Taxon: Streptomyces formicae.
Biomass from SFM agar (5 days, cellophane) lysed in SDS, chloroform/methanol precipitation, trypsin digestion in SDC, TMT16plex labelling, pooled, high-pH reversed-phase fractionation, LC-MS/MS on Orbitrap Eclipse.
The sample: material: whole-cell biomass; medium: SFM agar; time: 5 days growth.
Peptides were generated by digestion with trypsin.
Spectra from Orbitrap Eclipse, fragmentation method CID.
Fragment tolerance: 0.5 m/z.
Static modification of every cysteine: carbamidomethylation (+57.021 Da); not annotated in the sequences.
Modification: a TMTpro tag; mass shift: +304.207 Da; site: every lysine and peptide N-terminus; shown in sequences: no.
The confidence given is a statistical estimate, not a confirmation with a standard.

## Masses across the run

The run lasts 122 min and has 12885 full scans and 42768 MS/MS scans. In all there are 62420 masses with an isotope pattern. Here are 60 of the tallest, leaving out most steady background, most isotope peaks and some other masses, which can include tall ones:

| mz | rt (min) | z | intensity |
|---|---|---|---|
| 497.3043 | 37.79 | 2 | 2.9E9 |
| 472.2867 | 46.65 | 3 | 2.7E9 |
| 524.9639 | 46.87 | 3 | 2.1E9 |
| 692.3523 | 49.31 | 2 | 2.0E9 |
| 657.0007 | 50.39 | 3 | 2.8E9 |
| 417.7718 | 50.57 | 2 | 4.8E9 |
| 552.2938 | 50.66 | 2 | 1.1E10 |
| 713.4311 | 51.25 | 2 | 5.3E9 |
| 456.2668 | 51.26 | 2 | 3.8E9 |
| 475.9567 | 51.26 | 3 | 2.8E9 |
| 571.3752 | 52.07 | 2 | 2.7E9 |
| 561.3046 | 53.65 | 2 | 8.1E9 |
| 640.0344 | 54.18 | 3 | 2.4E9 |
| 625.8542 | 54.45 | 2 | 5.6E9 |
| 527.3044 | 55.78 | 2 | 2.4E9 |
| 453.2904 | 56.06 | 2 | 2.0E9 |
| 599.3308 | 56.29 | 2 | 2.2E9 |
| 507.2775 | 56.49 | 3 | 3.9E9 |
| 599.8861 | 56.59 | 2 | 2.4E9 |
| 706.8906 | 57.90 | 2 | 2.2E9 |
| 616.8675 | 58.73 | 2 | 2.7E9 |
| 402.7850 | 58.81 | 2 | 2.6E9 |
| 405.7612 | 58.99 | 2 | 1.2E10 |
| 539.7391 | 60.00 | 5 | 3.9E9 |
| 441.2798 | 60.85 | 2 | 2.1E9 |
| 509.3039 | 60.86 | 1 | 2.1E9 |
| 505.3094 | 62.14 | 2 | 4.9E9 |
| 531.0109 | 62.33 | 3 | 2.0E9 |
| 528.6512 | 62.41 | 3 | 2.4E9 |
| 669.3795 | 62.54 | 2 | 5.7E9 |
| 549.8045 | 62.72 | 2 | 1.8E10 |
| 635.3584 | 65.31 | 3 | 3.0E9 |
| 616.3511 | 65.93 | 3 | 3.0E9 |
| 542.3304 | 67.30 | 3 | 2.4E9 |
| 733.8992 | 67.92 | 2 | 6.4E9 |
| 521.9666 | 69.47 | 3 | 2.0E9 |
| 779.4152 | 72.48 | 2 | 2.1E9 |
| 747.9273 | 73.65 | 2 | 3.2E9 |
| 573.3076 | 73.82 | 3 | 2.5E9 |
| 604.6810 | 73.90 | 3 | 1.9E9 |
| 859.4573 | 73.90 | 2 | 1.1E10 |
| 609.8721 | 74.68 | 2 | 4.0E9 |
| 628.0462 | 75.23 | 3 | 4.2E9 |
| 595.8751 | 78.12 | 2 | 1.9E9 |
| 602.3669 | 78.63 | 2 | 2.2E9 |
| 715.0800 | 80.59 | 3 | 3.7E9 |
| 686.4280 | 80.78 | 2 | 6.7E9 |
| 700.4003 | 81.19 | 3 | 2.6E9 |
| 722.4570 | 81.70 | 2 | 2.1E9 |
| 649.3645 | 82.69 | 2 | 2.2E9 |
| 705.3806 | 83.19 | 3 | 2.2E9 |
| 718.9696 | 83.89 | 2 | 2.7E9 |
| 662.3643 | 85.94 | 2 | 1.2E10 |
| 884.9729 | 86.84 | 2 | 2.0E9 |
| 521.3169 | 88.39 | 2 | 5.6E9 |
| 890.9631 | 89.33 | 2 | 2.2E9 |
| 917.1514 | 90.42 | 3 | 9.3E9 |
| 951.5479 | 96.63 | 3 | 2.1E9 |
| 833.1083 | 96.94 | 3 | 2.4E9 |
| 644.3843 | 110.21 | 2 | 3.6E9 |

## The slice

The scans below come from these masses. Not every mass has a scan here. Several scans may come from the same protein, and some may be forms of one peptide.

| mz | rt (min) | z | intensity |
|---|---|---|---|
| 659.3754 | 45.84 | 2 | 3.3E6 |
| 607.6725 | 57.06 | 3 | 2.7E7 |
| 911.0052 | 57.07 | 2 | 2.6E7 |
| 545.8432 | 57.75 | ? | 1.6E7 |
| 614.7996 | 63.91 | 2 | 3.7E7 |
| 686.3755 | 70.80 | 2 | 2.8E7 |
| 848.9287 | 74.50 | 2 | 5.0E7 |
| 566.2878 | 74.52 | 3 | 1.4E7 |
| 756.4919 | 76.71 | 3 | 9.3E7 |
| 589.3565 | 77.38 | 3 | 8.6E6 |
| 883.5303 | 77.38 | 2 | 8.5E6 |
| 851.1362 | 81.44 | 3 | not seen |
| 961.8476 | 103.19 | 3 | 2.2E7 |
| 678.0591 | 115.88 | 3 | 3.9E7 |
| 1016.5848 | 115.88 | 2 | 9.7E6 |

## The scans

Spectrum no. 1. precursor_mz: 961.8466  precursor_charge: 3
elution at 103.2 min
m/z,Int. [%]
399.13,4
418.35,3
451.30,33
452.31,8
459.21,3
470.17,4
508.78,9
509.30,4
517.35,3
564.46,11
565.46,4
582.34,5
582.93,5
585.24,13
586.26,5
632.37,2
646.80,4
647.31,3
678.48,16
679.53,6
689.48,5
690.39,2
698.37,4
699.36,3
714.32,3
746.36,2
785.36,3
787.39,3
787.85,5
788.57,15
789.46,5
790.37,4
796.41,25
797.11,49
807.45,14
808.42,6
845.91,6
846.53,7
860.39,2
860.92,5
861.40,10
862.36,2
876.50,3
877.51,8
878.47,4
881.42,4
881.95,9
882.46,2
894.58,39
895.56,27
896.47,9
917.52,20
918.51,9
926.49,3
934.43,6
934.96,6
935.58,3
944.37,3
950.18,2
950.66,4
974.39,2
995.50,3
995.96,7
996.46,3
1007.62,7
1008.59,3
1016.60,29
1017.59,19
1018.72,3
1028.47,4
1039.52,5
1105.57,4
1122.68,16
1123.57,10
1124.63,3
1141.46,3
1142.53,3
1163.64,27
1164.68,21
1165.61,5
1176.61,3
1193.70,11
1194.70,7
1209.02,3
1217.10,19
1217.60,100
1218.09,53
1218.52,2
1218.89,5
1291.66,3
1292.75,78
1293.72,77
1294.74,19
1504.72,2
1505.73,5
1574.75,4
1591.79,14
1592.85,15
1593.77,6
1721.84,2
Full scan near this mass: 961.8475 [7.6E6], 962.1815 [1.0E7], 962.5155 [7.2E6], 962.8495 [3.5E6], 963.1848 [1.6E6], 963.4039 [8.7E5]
Fragment assignments: 451.30 [y1 +K] | 564.46 [y2 +L] | 678.48 [y3 +N] | 807.45 [y4 +E] | 894.58 [y5 +S] | 1007.62 [y6 +I] | 1122.68 [y7 +D] | 1193.70 [y8 +A] | 1591.79 [y11 +PDW] | 796.41 [y11^2+] | 861.40 [y12^2+ +E] | 934.43 [y13^2+ +F] | 418.35 [b1 +I] | 517.35 [b2 +V] | 632.37 [b3 +D] | 689.48 [b4 +G] | 788.57 [b5 +V] | 917.52 [b6 +E] | 1016.60 [b7 +V] | 508.78 [b7^2+] | 1163.64 [b8 +F] | 1292.75 [b9 +E] | 1504.72 [b11 +PD] | 881.95 [b13^2+ +WA] | 995.50 [b15^2+ +DI] | 1217.60 [b19^2+] | 876.50 [y5-H2O] | 877.51 [y5-NH3] | 452.31 [y1 M+1] | 565.46 [y2 M+1] | 679.53 [y3 M+1] | 808.42 [y4 M+1] | 878.47 [y5-NH3 M+1] | 895.56 [y5 M+1] | 918.51 [b6 M+1] | 1008.59 [y6 M+1] | 1017.59 [b7 M+1] | 1123.57 [y7 M+1] | 1164.68 [b8 M+1] | 1194.70 [y8 M+1] | 1293.72 [b9 M+1] | 1592.85 [y11 M+1]
Candidate peptides:
1. IVDGVEVFEPDWADISENLK	99%

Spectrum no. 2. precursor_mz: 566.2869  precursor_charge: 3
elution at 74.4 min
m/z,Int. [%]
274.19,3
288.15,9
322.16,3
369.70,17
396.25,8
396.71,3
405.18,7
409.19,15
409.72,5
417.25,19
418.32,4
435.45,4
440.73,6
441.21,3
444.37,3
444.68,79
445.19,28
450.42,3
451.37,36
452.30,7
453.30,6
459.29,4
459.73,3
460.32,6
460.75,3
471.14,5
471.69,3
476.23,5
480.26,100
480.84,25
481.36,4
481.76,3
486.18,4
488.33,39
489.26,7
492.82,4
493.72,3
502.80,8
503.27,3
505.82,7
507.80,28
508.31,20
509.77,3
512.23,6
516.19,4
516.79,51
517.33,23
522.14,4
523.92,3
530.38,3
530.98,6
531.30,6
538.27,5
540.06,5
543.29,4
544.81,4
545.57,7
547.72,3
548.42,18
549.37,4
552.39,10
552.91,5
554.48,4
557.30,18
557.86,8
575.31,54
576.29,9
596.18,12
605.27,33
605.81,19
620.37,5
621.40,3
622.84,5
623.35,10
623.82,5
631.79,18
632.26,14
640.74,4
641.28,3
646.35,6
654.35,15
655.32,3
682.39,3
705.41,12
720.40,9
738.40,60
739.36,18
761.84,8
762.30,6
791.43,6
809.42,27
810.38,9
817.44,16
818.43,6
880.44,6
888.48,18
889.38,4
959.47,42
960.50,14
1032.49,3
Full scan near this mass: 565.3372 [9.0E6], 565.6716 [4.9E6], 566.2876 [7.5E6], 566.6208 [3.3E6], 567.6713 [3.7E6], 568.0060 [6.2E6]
Fragment assignments: 417.25 [y3 +ELR] | 488.33 [y4 +A] | 575.31 [y5 +S] | 738.40 [y6 +Y] | 369.70 [y6^2+] | 809.42 [y7 +A] | 405.18 [y7^2+] | 880.44 [y8 +A] | 440.73 [y8^2+] | 654.35 [b3 +SFD] | 817.44 [b4 +Y] | 888.48 [b5 +A] | 959.47 [b6 +A] | 480.26 [b6^2+] | 605.27 [b8^2+ +YS] | 705.41 [b10^2+ +AE] | 761.84 [b11^2+ +L] | 557.30 [y5-H2O] | 720.40 [y6-H2O] | 631.79 [b9-H2O^2+] | 288.15 [y2 or y5^2+] | 418.32 [y3 M+1] | 489.26 [y4 M+1] | 576.29 [y5 M+1] | 655.32 [b3 M+1] | 739.36 [y6 M+1] | 810.38 [y7 M+1] | 818.43 [b4 M+1] | 889.38 [b5 M+1] | 960.50 [b6 M+1]
Candidate peptides:
1. SFDYAAYSAELR	99%

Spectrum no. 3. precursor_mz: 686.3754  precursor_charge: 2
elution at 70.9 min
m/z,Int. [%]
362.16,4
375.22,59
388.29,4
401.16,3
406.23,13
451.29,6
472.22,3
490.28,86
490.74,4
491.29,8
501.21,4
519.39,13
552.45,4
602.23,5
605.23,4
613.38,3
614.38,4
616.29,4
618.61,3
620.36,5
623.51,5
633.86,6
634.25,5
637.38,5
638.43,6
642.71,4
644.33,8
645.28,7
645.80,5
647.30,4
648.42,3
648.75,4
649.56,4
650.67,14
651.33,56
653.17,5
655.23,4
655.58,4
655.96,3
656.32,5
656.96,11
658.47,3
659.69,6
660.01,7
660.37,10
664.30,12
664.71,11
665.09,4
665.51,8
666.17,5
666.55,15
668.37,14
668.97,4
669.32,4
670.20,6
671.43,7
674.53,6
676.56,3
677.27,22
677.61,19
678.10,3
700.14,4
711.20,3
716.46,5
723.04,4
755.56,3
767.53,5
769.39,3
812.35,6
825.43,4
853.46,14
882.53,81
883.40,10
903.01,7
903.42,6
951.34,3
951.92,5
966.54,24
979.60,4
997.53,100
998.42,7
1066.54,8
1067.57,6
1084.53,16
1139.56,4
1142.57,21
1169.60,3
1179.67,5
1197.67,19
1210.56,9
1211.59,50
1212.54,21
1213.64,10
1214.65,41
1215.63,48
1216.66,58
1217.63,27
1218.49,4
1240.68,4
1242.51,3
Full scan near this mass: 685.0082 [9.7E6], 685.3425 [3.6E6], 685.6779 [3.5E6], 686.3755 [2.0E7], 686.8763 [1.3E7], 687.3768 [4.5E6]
Fragment assignments: 375.22 [y3 +SIR] | 490.28 [y4 +D] | 605.23 [y5 +D] | 853.46 [y7 +FT] | 966.54 [y8 +L] | 406.23 [b1 +T] | 519.39 [b2 +L] | 666.55 [b3 +F] | 767.53 [b4 +T] | 882.53 [b5 +D] | 997.53 [b6 +D] | 1084.53 [b7 +S] | 1197.67 [b8 +I] | 979.60 [b6-H2O] | 1066.54 [b7-H2O] | 1179.67 [b8-H2O] | 638.43 [a3] | 677.27 [precursor-H2O^2+] | 883.40 [b5 M+1] | 998.42 [b6 M+1] | 1067.57 [b7-H2O M+1]
Candidate peptides:
1. TLFTDDSIR	99%

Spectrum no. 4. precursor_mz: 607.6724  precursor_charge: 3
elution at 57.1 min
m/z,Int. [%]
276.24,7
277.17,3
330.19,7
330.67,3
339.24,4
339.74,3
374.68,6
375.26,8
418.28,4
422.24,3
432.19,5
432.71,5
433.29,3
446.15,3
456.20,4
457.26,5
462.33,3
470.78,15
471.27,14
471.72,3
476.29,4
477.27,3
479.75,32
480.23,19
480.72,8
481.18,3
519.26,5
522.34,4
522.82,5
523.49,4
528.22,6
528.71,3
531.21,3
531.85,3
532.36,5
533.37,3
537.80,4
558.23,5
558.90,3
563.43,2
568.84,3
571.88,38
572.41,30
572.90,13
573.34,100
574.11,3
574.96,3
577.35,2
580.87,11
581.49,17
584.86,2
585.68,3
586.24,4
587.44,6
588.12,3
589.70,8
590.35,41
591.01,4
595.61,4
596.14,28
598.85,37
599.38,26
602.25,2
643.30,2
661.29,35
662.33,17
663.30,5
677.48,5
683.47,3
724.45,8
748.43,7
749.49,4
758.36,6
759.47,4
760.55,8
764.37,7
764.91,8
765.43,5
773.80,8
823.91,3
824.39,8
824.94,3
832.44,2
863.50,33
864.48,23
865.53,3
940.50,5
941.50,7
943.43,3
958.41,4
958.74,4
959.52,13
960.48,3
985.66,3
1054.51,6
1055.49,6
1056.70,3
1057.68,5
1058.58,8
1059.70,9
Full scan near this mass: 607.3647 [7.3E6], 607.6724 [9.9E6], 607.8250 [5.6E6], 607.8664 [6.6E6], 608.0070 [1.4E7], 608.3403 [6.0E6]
Fragment assignments: 276.24 [y2 +TR] | 375.26 [y3 +V] | 476.29 [y4 +T] | 661.29 [y6 +GQ] | 760.55 [y7 +V] | 479.75 [y9^2+ +PT] | 418.28 [b1 +I] | 519.26 [b2 +T] | 677.48 [b4 +SA] | 748.43 [b5 +A] | 863.50 [b6 +D] | 580.87 [b9^2+ +PTV] | 773.80 [b13^2+] | 470.78 [y9-H2O^2+] | 599.38 [y12-H2O^2+] | 571.88 [b9-H2O^2+] | 662.33 [y6 M+1] | 749.49 [b5 M+1] | 864.48 [b6 M+1]
Candidate peptides:
1. ITSAADPTVGQTVTR	99%

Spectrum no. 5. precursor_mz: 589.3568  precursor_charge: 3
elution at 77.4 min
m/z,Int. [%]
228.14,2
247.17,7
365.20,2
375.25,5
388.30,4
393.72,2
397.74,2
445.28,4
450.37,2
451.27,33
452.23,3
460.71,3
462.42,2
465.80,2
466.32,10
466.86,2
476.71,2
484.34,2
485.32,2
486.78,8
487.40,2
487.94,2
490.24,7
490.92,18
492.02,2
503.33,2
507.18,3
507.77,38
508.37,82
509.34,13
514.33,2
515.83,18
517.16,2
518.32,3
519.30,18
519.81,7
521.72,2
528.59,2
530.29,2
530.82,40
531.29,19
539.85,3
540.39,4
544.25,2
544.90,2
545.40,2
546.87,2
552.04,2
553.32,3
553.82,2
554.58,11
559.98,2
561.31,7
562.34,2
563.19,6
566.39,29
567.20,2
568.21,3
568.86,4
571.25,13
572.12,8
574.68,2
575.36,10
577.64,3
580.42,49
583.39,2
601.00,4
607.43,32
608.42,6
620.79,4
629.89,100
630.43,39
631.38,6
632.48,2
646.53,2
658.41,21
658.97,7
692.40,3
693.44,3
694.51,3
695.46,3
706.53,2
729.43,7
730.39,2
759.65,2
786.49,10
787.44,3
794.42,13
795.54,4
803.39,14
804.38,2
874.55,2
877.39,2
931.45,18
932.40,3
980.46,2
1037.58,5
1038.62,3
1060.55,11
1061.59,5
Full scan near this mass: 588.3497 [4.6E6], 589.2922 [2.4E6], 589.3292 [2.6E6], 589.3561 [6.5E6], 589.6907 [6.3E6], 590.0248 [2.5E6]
Fragment assignments: 451.27 [y1 +K] | 508.37 [y2 +G] | 607.43 [y3 +V] | 706.53 [y4 +V] | 931.45 [b6] | 466.32 [b6^2+] | 1060.55 [b7 +E] | 530.82 [b7^2+] | 580.42 [b8^2+ +V] | 629.89 [b9^2+ +V] | 658.41 [b10^2+ +G] | 571.25 [b8-H2O^2+] | 452.23 [y1 M+1] | 509.34 [y2 M+1] | 608.42 [y3 M+1] | 932.40 [b6 M+1] | 1061.59 [b7 M+1]
Candidate peptides:
1. IVEIDGEVVGK	99%

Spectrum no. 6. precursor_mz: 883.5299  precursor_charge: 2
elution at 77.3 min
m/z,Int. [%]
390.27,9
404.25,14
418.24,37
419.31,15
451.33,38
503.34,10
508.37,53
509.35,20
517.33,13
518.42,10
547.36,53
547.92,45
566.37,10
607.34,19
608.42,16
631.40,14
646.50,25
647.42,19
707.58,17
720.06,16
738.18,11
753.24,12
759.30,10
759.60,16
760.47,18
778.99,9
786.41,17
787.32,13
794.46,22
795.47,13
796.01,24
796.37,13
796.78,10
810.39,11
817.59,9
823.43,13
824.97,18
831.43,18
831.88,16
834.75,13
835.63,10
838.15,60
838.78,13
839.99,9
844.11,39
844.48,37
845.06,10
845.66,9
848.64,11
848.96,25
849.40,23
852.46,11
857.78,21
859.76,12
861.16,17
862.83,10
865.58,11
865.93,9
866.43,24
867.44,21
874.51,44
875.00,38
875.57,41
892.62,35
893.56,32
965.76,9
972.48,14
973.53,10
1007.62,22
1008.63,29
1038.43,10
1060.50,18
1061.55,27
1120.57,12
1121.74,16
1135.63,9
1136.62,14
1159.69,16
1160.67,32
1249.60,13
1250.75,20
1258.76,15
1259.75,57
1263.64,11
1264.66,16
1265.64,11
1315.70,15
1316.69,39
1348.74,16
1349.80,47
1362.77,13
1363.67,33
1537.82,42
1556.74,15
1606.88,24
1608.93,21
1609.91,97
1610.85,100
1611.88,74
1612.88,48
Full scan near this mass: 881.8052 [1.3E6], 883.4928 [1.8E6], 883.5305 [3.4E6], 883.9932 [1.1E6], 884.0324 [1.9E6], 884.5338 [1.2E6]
The same neutral mass as scan 5, in a different charge state and at about the same time. Recurring here: that scan's b7, y1, y2 and y3.
Fragment assignments: 451.33 [y1 +K] | 508.37 [y2 +G] | 607.34 [y3 +V] | 892.62 [y6 +GEV] | 1007.62 [y7 +D] | 1120.57 [y8 +I] | 1249.60 [y9 +E] | 1348.74 [y10 +V] | 517.33 [b2 +IV] | 646.50 [b3 +E] | 759.60 [b4 +I] | 1060.50 [b7 +DGE] | 1159.69 [b8 +V] | 1258.76 [b9 +V] | 1315.70 [b10 +G] | 390.27 [a1] | 418.24 [b1 or y5^2+] | 875.00 [precursor-H2O^2+] | 509.35 [y2 M+1]
Candidate peptides:
1. IVEIDGEVVGK	99%

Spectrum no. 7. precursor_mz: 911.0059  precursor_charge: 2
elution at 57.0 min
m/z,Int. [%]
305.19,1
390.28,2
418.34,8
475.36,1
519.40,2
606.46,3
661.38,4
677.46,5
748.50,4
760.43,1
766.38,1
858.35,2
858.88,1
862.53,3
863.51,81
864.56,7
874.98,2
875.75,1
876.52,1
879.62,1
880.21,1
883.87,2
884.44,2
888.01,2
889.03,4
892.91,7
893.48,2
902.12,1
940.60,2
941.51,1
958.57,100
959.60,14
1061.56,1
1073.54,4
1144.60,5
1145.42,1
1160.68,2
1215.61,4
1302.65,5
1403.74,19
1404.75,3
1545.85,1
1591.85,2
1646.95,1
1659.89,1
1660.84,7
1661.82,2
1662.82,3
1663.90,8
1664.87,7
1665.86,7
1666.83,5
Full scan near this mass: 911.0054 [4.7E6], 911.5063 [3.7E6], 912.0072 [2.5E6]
Same neutral mass as scan 4, at another charge and at about the same time. Recurring here: that scan's b1, b2, b4, b5, b6 and y6.
Fragment assignments: 661.38 [y6] | 958.57 [y9 +PTV] | 1073.54 [y10 +D] | 1144.60 [y11 +A] | 1215.61 [y12 +A] | 1302.65 [y13 +S] | 1403.74 [y14 +T] | 418.34 [b1 +I] | 519.40 [b2 +T] | 606.46 [b3 +S] | 677.46 [b4 +A] | 748.50 [b5 +A] | 863.51 [b6 +D] | 1160.68 [b9 +PTV] | 1545.85 [b13] | 1646.95 [b14 +T] | 940.60 [y9-H2O] | 390.28 [a1] | 864.56 [b6 M+1] | 959.60 [y9 M+1] | 1145.42 [y11 M+1] | 1404.75 [y14 M+1]
Candidate peptides:
1. ITSAADPTVGQTVTR	99%

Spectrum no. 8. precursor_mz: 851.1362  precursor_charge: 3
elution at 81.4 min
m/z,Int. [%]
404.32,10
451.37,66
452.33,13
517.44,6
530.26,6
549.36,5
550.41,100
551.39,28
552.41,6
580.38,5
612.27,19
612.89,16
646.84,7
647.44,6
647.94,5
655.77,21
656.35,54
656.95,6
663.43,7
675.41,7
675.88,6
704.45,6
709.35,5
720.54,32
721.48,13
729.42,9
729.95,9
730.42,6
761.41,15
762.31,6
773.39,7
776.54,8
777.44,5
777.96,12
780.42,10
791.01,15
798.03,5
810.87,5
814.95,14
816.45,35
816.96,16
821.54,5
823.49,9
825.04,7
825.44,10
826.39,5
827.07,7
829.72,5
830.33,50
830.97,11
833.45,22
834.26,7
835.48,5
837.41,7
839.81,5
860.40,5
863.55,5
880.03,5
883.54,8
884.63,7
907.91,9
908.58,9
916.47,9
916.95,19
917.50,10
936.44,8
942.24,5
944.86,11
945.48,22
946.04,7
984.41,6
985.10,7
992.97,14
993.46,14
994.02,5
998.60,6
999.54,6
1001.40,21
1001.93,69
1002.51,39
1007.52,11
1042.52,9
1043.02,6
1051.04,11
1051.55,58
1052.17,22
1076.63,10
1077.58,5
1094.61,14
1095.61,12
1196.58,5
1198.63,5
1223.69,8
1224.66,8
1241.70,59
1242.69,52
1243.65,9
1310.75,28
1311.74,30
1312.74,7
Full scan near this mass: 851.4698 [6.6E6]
Fragment assignments: 451.37 [y1 +K] | 550.41 [y2 +V] | 663.43 [y3 +I] | 720.54 [y4 +G] | 883.54 [y5 +Y] | 998.60 [y6 +D] | 1310.75 [y9 +PTN] | 656.35 [y9^2+] | 729.42 [y10^2+ +F] | 816.45 [y12^2+ +SS] | 404.32 [b1 +V] | 517.44 [b2 +L] | 675.41 [b4 +GT] | 776.54 [b5 +T] | 863.55 [b6 +S] | 1007.52 [b8 +GS] | 1094.61 [b9 +S] | 1241.70 [b10 +F] | 916.95 [b15^2+] | 944.86 [b16^2+ +G] | 1001.93 [b17^2+ +I] | 1051.04 [b18^2+ +V] | 1076.63 [b9-H2O] | 1223.69 [b10-H2O] | 452.33 [y1 M+1] | 551.39 [y2 M+1] | 721.48 [y4 M+1] | 1077.58 [b9-H2O M+1] | 1242.69 [b10 M+1]
Candidate peptides:
1. VLGTTSGSSFPTNDYGIVK	99%

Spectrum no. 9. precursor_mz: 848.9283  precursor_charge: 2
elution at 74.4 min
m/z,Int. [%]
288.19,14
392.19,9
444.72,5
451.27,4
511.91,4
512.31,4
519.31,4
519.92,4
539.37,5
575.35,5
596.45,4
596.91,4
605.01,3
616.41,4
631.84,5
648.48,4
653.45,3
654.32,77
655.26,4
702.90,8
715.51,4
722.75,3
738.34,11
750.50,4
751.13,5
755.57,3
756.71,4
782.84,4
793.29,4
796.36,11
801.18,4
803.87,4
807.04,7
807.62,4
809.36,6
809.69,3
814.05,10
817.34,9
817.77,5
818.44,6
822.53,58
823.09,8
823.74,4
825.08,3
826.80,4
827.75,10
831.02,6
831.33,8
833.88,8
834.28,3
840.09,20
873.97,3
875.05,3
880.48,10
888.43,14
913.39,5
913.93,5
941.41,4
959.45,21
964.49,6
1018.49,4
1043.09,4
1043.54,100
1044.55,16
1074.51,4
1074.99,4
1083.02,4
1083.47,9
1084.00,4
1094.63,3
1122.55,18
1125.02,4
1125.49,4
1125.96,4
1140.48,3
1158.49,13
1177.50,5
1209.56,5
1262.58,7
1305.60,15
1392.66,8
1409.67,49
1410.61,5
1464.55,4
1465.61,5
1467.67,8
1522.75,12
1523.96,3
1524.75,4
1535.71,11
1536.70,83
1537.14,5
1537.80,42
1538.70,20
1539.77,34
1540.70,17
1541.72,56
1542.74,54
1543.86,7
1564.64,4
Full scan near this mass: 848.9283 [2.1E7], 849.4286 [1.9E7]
Same neutral mass as scan 2, in a different charge state and at about the same time. The peaks in common include that scan's b3, b4, b5, b6, y5, y6, y7 and y8.
Fragment assignments: 288.19 [y2 +LR] | 575.35 [y5 +SAE] | 738.34 [y6 +Y] | 809.36 [y7 +A] | 880.48 [y8 +A] | 1043.54 [y9 +Y] | 1158.49 [y10 +D] | 1305.60 [y11 +F] | 392.19 [b1 +S] | 539.37 [b2 +F] | 654.32 [b3 +D] | 817.34 [b4 +Y] | 888.43 [b5 +A] | 959.45 [b6 +A] | 1122.55 [b7 +Y] | 1209.56 [b8 +S] | 1409.67 [b10 +AE] | 1522.75 [b11 +L] | 1140.48 [y10-H2O] | 941.41 [b6-H2O] | 1262.58 [b9-H2O] | 1392.66 [b10-NH3] | 840.09 [precursor-H2O^2+] | 655.26 [b3 M+1] | 1044.55 [y9 M+1] | 1410.61 [b10 M+1]
Candidate peptides:
1. SFDYAAYSAELR	99%

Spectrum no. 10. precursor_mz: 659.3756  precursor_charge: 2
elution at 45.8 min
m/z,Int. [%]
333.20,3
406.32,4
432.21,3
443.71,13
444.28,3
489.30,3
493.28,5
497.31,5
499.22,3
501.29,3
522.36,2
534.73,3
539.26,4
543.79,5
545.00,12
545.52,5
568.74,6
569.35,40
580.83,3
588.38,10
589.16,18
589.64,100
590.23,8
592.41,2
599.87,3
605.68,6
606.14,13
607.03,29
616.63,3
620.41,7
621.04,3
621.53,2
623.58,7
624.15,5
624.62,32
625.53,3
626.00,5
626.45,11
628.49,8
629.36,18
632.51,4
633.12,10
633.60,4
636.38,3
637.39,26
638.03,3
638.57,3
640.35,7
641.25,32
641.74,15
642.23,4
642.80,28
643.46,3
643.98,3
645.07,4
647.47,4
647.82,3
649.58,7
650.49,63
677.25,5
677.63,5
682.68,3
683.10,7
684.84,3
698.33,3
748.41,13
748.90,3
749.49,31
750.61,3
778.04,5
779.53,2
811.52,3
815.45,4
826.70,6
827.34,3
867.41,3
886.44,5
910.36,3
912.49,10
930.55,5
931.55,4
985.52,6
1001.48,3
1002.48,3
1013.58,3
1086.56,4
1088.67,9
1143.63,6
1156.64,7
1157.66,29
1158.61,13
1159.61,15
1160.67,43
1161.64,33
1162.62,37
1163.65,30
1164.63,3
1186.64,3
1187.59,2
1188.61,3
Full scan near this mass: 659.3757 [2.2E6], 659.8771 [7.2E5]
Fragment assignments: 333.20 [y3 +TGR] | 432.21 [y4 +V] | 569.35 [y5 +H] | 698.33 [y6 +E] | 811.52 [y7 +L] | 912.49 [y8 +T] | 620.41 [b3 +TTL] | 749.49 [b4 +E] | 886.44 [b5 +H] | 443.71 [b5^2+] | 985.52 [b6 +V] | 1086.56 [b7 +T] | 1143.63 [b8 +G] | 489.30 [b2-H2O] | 592.41 [a3] | 650.49 [precursor-H2O^2+] | 750.61 [b4 M+1]
Candidate peptides:
1. TTLEHVTGR	99%

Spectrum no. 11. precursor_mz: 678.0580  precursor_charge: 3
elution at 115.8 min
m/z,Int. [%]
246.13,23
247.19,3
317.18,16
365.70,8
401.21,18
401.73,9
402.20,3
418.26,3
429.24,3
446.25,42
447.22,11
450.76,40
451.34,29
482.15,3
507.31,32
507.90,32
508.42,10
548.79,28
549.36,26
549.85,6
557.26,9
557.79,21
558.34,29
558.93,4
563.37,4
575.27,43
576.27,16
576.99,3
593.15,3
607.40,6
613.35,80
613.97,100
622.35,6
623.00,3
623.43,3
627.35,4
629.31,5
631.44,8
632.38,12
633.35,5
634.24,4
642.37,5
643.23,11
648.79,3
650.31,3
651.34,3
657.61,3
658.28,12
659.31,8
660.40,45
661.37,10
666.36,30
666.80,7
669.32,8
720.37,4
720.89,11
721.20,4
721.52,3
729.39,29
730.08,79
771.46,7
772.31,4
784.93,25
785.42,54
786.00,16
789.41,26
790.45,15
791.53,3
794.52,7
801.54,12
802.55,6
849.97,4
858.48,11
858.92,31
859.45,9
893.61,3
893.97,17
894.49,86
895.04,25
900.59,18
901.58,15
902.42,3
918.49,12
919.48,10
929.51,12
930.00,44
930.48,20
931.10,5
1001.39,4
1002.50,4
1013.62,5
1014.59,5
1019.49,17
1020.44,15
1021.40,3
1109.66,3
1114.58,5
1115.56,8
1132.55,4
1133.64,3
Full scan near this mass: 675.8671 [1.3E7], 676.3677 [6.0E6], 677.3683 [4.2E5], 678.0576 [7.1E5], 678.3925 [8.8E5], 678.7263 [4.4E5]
Fragment assignments: 246.13 [y2 +AR] | 317.18 [y3 +A] | 446.25 [y4 +E] | 575.27 [y5 +E] | 789.41 [y7 +LT] | 918.49 [y8 +E] | 1019.49 [y9 +T] | 1132.55 [y10 +L] | 631.44 [b3 +NLV] | 801.54 [b5 +VA] | 900.59 [b6 +V] | 1013.62 [b7 +L] | 507.31 [b7^2+] | 622.35 [b9^2+ +TE] | 729.39 [b11^2+ +LT] | 858.92 [b13^2+ +EE] | 894.49 [b14^2+ +A] | 930.00 [b15^2+ +A] | 429.24 [y4-NH3] | 557.26 [y5-H2O] | 658.28 [y6-H2O] | 771.46 [y7-H2O] | 1002.50 [y9-NH3] | 1115.56 [y10-NH3] | 784.93 [b12-H2O^2+] | 450.76 [b6^2+ or y8-H2O^2+] | 557.79 [b8^2+ or y10-H2O^2+] | 613.35 [b3-H2O or b9-H2O^2+] | 447.22 [y4 M+1] | 576.27 [y5 M+1] | 772.31 [y7-H2O M+1] | 790.45 [y7 M+1] | 802.55 [b5 M+1] | 1133.64 [y10 M+1]
Candidate peptides:
1. NLVVAVLTELTEEAAR	99%

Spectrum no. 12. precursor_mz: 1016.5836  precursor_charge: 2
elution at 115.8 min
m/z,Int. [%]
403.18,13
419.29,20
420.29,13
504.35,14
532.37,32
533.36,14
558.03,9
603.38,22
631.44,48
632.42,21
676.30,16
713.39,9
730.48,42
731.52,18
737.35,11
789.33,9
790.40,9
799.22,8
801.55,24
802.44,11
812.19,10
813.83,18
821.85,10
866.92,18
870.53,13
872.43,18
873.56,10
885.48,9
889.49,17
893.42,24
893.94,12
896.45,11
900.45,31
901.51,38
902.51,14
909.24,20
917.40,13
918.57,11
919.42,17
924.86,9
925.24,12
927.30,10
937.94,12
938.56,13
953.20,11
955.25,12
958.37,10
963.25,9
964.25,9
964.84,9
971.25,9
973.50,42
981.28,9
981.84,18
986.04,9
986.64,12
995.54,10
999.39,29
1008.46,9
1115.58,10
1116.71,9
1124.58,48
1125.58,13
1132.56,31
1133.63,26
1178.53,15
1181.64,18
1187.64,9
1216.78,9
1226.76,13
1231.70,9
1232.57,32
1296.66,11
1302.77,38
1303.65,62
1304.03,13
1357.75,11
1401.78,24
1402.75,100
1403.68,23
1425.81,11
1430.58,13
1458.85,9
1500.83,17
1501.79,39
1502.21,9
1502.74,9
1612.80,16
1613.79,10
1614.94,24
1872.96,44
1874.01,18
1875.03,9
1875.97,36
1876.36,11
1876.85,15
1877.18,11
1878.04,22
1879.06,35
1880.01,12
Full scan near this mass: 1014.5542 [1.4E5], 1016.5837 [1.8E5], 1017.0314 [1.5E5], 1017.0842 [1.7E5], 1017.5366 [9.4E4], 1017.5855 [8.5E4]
The same neutral mass as scan 11, in a different charge state and at about the same time. Shared peaks include scan 11's b3, b5, y7 and y10.
Fragment assignments: 676.30 [y6] | 789.33 [y7 +L] | 1132.56 [y10 +LTE] | 1231.70 [y11 +V] | 1302.77 [y12 +A] | 1401.78 [y13 +V] | 1500.83 [y14 +V] | 419.29 [b1 +N] | 532.37 [b2 +L] | 631.44 [b3 +V] | 730.48 [b4 +V] | 801.55 [b5 +A] | 1115.58 [y10-NH3] | 713.39 [b4-NH3] | 1226.76 [b9-NH3] | 504.35 [a2] | 603.38 [a3] | 900.45 [b6 or y8-H2O] | 533.36 [b2 M+1] | 632.42 [b3 M+1] | 731.52 [b4 M+1] | 802.44 [b5 M+1] | 1133.63 [y10 M+1]
Candidate peptides:
1. NLVVAVLTELTEEAAR	99%

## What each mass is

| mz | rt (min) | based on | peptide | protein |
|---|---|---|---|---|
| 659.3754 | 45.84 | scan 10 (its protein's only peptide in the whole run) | TTLEHVTGR | Redox-sensing transcriptional regulator QorR (A0A291QH54) (rests on one peptide) |
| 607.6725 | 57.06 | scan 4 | ITSAADPTVGQTVTR | Serine protease (A0A291Q580) |
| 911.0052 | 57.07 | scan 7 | ITSAADPTVGQTVTR | Serine protease (A0A291Q580) |
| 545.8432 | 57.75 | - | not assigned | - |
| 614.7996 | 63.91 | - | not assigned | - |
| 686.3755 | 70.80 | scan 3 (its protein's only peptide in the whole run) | TLFTDDSIR | ABC alpha-glucoside transporter, inner membrane subunit AglF (A0A291Q9J9) (rests on one peptide) |
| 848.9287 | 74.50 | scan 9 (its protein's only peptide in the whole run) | SFDYAAYSAELR | Maltokinase (A0A291QGM6) (rests on one peptide) |
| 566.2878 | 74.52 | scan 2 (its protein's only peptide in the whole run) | SFDYAAYSAELR | Maltokinase (A0A291QGM6) (rests on one peptide) |
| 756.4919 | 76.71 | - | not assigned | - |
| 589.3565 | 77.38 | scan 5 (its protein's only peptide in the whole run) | IVEIDGEVVGK | Uncharacterized protein (A0A291QLV5) (rests on one peptide) |
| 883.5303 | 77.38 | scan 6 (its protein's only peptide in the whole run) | IVEIDGEVVGK | Uncharacterized protein (A0A291QLV5) (rests on one peptide) |
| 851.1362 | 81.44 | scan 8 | VLGTTSGSSFPTNDYGIVK | Serine protease (A0A291Q580) |
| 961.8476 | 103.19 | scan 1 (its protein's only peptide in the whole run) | IVDGVEVFEPDWADISENLK | Ferric iron ABC transporter, iron-binding protein (A0A291Q9A5) (rests on one peptide) |
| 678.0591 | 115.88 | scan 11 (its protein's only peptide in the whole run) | NLVVAVLTELTEEAAR | Periplasmic aromatic aldehyde oxidoreductase, FAD binding subunit YagS (A0A291Q1W9) (rests on one peptide) |
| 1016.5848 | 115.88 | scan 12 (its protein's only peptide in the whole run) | NLVVAVLTELTEEAAR | Periplasmic aromatic aldehyde oxidoreductase, FAD binding subunit YagS (A0A291Q1W9) (rests on one peptide) |

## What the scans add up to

- Scans 4, 7 and 8: 2 peptides of Serine protease (KY5_1625c, A0A291Q580). These scans cover residues 165-183 and 200-214 of its 300 residues.